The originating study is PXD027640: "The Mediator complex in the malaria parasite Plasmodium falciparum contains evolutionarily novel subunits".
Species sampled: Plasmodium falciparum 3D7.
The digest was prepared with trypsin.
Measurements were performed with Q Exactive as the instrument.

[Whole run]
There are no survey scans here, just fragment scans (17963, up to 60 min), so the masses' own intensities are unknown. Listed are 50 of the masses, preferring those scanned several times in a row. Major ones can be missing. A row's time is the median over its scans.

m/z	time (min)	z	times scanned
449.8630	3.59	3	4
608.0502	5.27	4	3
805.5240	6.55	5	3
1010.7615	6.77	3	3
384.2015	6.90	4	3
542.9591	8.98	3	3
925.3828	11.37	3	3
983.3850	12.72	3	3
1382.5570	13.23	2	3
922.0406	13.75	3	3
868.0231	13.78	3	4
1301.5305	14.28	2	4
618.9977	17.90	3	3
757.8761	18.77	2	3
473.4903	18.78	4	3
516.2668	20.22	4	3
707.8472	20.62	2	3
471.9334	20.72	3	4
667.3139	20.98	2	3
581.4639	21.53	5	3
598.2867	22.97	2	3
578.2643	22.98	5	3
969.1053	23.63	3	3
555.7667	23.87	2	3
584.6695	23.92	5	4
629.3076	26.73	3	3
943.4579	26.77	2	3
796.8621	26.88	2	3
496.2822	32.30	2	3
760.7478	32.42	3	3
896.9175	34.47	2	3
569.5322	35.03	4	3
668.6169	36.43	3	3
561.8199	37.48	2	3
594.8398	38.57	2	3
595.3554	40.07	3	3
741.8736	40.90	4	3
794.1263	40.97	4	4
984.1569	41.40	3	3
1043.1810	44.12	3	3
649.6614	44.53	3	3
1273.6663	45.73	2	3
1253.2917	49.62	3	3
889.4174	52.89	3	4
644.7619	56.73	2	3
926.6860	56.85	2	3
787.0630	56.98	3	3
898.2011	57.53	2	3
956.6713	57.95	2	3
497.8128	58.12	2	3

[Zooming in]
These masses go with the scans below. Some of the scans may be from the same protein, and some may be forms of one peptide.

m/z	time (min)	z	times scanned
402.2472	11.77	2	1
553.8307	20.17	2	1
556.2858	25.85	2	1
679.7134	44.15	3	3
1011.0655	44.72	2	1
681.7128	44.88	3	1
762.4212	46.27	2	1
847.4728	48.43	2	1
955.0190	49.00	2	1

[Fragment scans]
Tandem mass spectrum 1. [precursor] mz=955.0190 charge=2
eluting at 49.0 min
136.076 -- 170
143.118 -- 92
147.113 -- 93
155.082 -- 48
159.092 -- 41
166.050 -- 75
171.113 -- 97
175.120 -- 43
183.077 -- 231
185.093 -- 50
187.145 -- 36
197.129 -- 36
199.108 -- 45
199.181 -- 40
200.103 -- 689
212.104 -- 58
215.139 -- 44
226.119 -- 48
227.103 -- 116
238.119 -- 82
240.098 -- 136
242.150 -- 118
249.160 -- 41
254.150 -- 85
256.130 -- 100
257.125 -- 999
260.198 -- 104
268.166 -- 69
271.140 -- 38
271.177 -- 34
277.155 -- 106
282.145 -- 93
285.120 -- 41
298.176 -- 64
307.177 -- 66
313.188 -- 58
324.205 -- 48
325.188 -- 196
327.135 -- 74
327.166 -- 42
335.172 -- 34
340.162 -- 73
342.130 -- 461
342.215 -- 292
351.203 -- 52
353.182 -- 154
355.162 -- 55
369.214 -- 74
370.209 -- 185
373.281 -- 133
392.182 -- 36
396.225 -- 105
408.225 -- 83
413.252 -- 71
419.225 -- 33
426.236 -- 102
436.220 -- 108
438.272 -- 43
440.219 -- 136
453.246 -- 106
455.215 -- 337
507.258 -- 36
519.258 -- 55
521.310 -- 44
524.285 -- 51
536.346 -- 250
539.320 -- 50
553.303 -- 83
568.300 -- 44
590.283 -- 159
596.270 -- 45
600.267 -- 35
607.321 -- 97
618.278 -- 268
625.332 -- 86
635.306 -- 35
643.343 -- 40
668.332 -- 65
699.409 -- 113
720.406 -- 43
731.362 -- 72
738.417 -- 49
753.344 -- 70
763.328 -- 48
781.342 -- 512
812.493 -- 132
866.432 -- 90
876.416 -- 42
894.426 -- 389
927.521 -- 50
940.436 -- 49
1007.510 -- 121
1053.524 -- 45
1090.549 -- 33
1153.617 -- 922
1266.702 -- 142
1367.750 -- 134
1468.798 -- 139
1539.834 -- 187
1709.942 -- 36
Top hit: unknown

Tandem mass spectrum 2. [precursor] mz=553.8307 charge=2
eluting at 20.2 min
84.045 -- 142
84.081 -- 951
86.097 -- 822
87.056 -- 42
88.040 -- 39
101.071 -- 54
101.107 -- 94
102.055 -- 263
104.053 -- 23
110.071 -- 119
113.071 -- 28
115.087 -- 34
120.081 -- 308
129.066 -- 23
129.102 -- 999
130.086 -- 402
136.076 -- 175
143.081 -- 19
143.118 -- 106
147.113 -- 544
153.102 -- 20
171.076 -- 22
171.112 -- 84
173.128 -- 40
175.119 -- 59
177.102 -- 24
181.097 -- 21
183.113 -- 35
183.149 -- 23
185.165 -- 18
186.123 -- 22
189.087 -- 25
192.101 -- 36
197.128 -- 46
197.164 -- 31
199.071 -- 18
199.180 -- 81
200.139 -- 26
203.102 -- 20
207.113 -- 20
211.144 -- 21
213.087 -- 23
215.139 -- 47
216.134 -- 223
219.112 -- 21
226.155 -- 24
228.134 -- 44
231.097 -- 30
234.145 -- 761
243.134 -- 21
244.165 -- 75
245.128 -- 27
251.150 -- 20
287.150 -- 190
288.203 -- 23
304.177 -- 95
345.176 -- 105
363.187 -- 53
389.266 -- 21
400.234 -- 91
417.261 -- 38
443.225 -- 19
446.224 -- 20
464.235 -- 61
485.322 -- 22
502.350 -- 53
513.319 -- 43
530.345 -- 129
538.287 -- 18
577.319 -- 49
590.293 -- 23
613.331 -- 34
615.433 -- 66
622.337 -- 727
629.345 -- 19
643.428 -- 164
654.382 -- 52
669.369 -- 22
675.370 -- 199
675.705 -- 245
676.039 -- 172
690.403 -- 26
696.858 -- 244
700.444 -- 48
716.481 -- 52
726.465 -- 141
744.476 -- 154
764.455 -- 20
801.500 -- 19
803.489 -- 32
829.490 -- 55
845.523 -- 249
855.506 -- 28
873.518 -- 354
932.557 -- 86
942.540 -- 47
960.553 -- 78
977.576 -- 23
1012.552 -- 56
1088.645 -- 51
Top hit: FRLILTESK
Reliability: 0.99
Assignments: {"84.045": "imm. E-H2O", "84.081": "imm. K-NH3", "86.097": "imm. L/I", "101.107": "imm. K", "102.055": "imm. E", "120.081": "imm. F", "129.102": "y1-H2O", "130.086": "y1-NH3", "147.113": "y1", "197.128": "int(LT-H2O)", "203.102": "int(TE-CO)", "213.087": "int(TE-H2O)", "215.139": "int(LT)", "216.134": "y2-H2O", "231.097": "int(TE)", "234.145": "y2", "287.150": "b2-NH3", "304.177": "b2", "345.176": "y3-H2O", "363.187": "y3", "389.266": "a3", "400.234": "b3-NH3", "417.261": "b3", "446.224": "y4-H2O", "464.235": "y4", "502.350": "a4", "513.319": "b4-NH3", "530.345": "b4", "577.319": "y5", "615.433": "a5", "643.428": "b5", "690.403": "y6", "716.481": "a6", "726.465": "b6-H2O", "744.476": "b6", "803.489": "y7", "845.523": "a7", "855.506": "b7-H2O", "873.518": "b7", "932.557": "a8", "942.540": "b8-H2O", "960.553": "b8"}

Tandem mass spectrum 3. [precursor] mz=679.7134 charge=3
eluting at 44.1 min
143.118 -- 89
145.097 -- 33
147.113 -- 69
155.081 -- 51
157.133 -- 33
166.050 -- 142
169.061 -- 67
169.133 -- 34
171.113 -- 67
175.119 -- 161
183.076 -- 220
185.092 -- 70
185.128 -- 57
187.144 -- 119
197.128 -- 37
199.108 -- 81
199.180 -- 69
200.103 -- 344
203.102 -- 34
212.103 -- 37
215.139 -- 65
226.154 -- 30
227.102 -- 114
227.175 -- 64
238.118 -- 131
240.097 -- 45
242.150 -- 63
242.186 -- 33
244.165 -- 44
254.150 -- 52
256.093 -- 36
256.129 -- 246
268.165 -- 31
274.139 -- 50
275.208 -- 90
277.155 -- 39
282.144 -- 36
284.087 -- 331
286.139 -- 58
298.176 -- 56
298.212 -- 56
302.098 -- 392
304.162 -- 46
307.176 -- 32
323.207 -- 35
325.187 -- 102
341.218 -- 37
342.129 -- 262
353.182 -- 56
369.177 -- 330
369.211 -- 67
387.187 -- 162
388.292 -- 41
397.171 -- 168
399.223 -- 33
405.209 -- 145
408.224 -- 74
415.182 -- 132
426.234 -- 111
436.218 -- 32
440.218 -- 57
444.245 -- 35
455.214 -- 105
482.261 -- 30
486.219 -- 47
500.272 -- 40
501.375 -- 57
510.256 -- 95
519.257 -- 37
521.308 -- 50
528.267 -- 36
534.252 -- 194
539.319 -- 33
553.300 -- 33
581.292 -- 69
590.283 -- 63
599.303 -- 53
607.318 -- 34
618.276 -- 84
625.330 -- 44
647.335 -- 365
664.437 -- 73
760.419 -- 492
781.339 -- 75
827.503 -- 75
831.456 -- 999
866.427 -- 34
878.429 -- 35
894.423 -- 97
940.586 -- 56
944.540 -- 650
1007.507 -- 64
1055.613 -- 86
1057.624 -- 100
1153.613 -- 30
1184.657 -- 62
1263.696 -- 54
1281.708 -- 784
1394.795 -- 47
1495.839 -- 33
Top hit: unidentified

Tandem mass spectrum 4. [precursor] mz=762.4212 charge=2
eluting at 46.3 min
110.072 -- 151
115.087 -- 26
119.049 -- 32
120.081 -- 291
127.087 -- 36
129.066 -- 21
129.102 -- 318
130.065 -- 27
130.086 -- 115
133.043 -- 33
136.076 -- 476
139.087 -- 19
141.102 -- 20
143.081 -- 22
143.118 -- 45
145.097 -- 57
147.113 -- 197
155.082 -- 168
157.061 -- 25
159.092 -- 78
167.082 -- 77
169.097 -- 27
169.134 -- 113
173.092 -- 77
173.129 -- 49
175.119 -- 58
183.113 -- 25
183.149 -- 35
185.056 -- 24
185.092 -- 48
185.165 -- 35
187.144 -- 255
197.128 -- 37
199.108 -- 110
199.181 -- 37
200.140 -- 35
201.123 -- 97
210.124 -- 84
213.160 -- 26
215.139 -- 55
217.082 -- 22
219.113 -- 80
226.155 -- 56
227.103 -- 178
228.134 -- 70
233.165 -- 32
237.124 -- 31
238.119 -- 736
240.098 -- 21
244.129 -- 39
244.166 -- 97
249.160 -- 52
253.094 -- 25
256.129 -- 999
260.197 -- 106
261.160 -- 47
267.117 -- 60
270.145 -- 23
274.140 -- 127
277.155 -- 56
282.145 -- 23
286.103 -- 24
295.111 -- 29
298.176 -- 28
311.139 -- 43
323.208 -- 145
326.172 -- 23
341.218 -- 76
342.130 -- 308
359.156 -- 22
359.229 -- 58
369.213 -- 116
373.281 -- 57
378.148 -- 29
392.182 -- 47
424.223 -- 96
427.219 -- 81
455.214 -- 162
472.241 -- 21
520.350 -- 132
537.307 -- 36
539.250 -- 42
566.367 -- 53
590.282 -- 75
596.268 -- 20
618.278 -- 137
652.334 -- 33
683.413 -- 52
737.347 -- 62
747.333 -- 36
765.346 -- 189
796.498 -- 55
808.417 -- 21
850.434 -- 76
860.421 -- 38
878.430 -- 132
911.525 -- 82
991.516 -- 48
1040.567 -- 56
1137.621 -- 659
Top hit: ATTIPEDLYFLIK
Reliability: 0.99
Assignments: {"120.081": "imm. F", "129.102": "y1-H2O", "130.086": "y1-NH3", "136.076": "imm. Y", "145.097": "a2", "147.113": "y1", "155.082": "b2-H2O", "173.092": "b2", "256.129": "b3-H2O", "260.197": "y2", "274.140": "b3", "342.130": "int(PED)", "369.213": "b4-H2O", "373.281": "y3", "392.182": "int(DLY)", "424.223": "int(LYF)", "455.214": "int(IPED)", "520.350": "y4", "537.307": "int(LYFL)", "539.250": "int(DLYF)", "618.278": "int(PEDLY)", "683.413": "y5", "765.346": "int(PEDLYF)", "796.498": "y6", "911.525": "y7", "1040.567": "y8", "1137.621": "y9"}

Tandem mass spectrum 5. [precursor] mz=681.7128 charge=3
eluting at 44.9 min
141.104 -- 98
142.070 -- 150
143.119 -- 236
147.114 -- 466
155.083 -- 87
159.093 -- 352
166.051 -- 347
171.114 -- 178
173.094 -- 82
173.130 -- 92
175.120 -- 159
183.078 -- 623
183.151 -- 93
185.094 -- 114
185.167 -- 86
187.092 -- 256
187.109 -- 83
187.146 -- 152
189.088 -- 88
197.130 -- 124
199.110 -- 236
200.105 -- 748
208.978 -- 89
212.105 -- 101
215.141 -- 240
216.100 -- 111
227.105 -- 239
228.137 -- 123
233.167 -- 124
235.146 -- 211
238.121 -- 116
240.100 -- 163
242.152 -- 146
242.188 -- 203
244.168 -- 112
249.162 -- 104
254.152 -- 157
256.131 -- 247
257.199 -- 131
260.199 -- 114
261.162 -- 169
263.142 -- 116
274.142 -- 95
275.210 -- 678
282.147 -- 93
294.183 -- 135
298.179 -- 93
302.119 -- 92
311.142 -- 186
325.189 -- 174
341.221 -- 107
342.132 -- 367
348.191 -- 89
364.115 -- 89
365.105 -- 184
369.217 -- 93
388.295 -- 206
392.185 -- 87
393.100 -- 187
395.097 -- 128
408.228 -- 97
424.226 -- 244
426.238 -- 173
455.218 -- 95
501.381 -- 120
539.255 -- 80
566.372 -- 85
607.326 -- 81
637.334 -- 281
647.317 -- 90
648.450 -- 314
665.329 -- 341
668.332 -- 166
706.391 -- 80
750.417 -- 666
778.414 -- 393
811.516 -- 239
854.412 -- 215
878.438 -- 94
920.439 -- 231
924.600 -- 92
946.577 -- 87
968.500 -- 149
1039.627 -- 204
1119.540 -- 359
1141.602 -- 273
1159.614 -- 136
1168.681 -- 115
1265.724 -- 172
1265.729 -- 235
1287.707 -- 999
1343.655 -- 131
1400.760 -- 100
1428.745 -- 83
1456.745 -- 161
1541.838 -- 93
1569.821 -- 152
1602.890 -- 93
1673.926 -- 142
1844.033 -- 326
Top hit: not identified

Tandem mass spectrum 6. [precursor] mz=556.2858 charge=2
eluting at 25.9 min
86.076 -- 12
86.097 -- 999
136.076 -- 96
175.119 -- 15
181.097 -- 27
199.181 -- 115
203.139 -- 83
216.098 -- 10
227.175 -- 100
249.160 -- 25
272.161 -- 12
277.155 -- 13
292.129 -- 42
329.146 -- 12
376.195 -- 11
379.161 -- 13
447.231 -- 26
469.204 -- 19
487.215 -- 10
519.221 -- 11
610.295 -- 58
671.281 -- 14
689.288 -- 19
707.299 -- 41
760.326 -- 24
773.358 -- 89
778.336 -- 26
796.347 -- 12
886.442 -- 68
Top hit: YQSSTASALIA
Reliability: 0.90
Assignments: {"86.097": "imm. L/I", "136.076": "imm. Y", "203.139": "y2", "216.098": "int(QS)", "272.161": "int(SAL)", "292.129": "b2", "379.161": "b3", "707.299": "b7-H2O", "778.336": "b8-H2O", "796.347": "b8"}
Likely interfering peptide: LLIYYASNR [z=2] - y1 175.119, b2 227.175, y3 376.195, y4 447.231, y5 610.295, y6 773.358, y7 886.442

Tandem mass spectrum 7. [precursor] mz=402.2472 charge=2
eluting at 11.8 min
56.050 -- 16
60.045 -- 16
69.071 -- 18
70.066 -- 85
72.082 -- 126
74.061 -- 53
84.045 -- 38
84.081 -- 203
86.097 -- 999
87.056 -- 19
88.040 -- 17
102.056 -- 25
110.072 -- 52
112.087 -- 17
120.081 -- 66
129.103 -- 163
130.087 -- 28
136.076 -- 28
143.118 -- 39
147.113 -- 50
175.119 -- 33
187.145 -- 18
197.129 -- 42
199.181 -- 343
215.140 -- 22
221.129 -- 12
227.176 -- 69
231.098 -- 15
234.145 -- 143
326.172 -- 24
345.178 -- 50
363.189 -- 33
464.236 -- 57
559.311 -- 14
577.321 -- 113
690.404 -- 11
Compared with scan 2, the neutral mass is about 303.17 Da lighter. Shared peaks include scan 2's y1, y2, y3, y4, y5 and y6. Shifted by that mass: that scan's b4 to 227.176 (b2 here).
Top hit: LILTESK
Reliability: 0.99
Assignments: {"60.045": "imm. S", "74.061": "imm. T", "84.045": "imm. E-H2O", "84.081": "imm. K-NH3", "86.097": "imm. L/I", "102.056": "imm. E", "129.103": "y1-H2O", "130.087": "y1-NH3", "147.113": "y1", "187.145": "int(LT-CO)", "197.129": "int(LT-H2O)", "199.181": "a2", "215.140": "int(LT)", "227.176": "b2", "231.098": "int(TE)", "234.145": "y2", "345.178": "y3-H2O", "363.189": "y3", "464.236": "y4", "559.311": "y5-H2O", "577.321": "y5", "690.404": "y6"}

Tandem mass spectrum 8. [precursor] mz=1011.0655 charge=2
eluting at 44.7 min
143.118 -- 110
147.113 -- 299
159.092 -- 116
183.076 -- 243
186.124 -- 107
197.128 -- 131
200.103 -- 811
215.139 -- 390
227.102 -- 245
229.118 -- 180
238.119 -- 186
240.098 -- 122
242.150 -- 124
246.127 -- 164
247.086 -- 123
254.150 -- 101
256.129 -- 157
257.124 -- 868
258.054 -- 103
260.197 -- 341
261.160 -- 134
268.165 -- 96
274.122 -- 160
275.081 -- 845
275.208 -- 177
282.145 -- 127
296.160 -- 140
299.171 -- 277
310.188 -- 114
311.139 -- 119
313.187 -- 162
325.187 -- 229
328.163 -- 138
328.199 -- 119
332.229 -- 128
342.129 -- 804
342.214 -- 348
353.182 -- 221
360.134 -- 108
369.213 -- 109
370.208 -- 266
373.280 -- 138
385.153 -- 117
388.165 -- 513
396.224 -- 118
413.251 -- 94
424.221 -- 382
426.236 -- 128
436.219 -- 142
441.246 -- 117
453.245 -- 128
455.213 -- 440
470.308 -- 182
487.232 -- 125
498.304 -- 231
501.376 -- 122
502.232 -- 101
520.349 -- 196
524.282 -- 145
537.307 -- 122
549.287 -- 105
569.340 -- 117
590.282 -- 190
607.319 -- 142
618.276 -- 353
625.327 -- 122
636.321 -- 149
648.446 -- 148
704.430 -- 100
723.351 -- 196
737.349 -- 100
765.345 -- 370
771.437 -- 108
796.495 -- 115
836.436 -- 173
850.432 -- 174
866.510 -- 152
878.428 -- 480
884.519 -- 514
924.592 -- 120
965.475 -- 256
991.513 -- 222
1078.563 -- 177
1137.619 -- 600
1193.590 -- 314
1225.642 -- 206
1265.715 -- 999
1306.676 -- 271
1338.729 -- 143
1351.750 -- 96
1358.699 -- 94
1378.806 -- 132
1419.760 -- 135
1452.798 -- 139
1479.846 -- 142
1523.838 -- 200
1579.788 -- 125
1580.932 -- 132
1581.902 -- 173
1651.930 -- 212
Top hit: AQGIATTIPEDLYFLIKK
Reliability: 0.99
Assignments: {"147.113": "y1", "183.076": "b2-NH3", "200.103": "b2", "240.098": "b3-NH3", "242.150": "int(GIA)", "257.124": "b3", "275.208": "y2", "299.171": "int(QGI)", "342.129": "int(PED)", "342.214": "a4", "353.182": "b4-NH3", "370.208": "b4", "413.251": "a5", "424.221": "b5-NH3", "441.246": "b5", "455.213": "int(IPED)", "501.376": "y4", "524.282": "b6-H2O", "537.307": "int(LYFL)", "618.276": "int(PEDLY)", "625.327": "b7-H2O", "648.446": "y5", "765.345": "int(PEDLYF)", "924.592": "y7", "1265.715": "y10", "1378.806": "y11", "1479.846": "y12", "1651.930": "y14"}
Likely interfering peptide: NC(cam)IVVIDSHPFTTWYENTFGTTLGKK [z=3] - b2 275.081, y3 332.229, b3 388.165, b4 487.232, y7 704.430, y12 1358.699

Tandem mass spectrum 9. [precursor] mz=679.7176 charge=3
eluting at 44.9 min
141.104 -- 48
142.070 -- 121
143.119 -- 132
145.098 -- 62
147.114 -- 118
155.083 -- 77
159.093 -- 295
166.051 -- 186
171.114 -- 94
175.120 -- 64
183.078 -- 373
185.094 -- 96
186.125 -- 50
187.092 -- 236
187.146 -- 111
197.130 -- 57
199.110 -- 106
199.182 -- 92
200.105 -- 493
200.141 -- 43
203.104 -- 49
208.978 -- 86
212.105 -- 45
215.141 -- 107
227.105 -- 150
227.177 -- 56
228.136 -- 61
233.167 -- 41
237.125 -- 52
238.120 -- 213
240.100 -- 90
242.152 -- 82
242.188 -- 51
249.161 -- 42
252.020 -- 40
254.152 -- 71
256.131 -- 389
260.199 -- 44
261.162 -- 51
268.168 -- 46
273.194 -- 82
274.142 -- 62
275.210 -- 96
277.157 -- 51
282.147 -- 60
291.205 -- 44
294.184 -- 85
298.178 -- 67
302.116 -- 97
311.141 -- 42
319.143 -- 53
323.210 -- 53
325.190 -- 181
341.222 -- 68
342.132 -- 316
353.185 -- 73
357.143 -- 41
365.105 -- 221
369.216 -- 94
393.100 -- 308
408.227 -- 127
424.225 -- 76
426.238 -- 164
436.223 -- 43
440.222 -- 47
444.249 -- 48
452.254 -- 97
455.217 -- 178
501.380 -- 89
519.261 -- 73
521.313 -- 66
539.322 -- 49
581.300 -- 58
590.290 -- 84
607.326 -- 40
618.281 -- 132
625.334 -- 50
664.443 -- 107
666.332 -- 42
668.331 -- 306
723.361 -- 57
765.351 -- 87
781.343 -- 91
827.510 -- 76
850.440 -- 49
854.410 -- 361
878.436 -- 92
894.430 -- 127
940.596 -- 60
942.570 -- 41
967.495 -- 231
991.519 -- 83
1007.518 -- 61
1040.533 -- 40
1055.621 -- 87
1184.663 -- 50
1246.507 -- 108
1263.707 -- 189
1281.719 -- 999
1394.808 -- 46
Top hit: unidentified

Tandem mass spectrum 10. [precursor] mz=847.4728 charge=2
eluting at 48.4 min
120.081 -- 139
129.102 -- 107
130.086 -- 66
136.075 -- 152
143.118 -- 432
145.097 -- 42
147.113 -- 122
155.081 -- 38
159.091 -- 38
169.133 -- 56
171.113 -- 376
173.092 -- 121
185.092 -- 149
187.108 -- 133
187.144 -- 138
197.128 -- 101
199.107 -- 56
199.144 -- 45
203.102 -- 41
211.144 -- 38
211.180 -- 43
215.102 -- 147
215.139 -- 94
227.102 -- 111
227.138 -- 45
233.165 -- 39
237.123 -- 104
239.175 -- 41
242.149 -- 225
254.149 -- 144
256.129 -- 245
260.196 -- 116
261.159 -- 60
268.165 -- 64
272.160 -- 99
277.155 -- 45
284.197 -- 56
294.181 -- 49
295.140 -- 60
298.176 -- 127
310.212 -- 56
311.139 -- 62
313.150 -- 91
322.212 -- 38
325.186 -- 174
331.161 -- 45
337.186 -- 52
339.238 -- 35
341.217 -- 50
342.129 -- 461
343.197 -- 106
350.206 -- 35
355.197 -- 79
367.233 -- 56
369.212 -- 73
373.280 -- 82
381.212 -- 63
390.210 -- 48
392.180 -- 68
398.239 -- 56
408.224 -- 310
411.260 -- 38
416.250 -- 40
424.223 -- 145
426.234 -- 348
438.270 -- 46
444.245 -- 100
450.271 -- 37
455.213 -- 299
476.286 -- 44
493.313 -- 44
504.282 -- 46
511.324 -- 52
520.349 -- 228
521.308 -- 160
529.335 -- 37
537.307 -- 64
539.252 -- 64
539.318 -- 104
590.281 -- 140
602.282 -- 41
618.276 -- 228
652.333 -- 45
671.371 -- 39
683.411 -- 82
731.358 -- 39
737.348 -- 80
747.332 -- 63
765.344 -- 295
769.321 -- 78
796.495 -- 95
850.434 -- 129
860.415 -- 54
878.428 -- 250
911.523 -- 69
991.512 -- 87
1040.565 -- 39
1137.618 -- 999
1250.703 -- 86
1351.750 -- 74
Against scan 4, this peptide measures about 170.10 Da heavier. Shared peaks include scan 4's y2, y3, y4, y5, y6, y7, y8 and y9. Shifted by that mass: that scan's b2 to 343.197 (b4 here), b3 to 444.245 (b5 here).
Top hit: GIATTIPEDLYFLIK
Reliability: 0.99
Assignments: {"120.081": "imm. F", "129.102": "y1-H2O", "130.086": "y1-NH3", "136.075": "imm. Y", "143.118": "a2", "147.113": "y1", "171.113": "b2", "242.149": "b3", "260.196": "y2", "325.186": "b4-H2O", "342.129": "int(PED)", "343.197": "b4", "373.280": "y3", "392.180": "int(DLY)", "416.250": "a5", "424.223": "int(LYF)", "426.234": "b5-H2O", "444.245": "b5", "455.213": "int(IPED)", "520.349": "y4", "537.307": "int(LYFL)", "539.252": "int(DLYF)", "539.318": "b6-H2O", "618.276": "int(PEDLY)", "683.411": "y5", "765.344": "int(PEDLYF)", "796.495": "y6", "911.523": "y7", "1040.565": "y8", "1137.618": "y9", "1250.703": "y10", "1351.750": "y11"}

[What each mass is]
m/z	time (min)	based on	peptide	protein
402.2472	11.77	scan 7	LILTESK	40S ribosomal protein S15 (Q8IDB0)
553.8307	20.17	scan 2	FRLILTESK	40S ribosomal protein S15 (Q8IDB0)
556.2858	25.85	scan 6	YQSSTASALIA	40S ribosomal protein S15 (Q8IDB0)
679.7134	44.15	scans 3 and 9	no label	-
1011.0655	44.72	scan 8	AQGIATTIPEDLYFLIKK	40S ribosomal protein S15 (Q8IDB0)
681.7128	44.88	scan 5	no label	-
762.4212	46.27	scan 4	ATTIPEDLYFLIK	40S ribosomal protein S15 (Q8IDB0)
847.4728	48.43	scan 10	GIATTIPEDLYFLIK	40S ribosomal protein S15 (Q8IDB0)
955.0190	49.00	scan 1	no label	-

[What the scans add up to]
- Scans 2, 4, 6, 7, 8 and 10: 6 peptides of 40S ribosomal protein S15 (PF3D7_1358800, Q8IDB0). These scans cover residues 77-94, 113-121 and 141-151 of its 151 residues.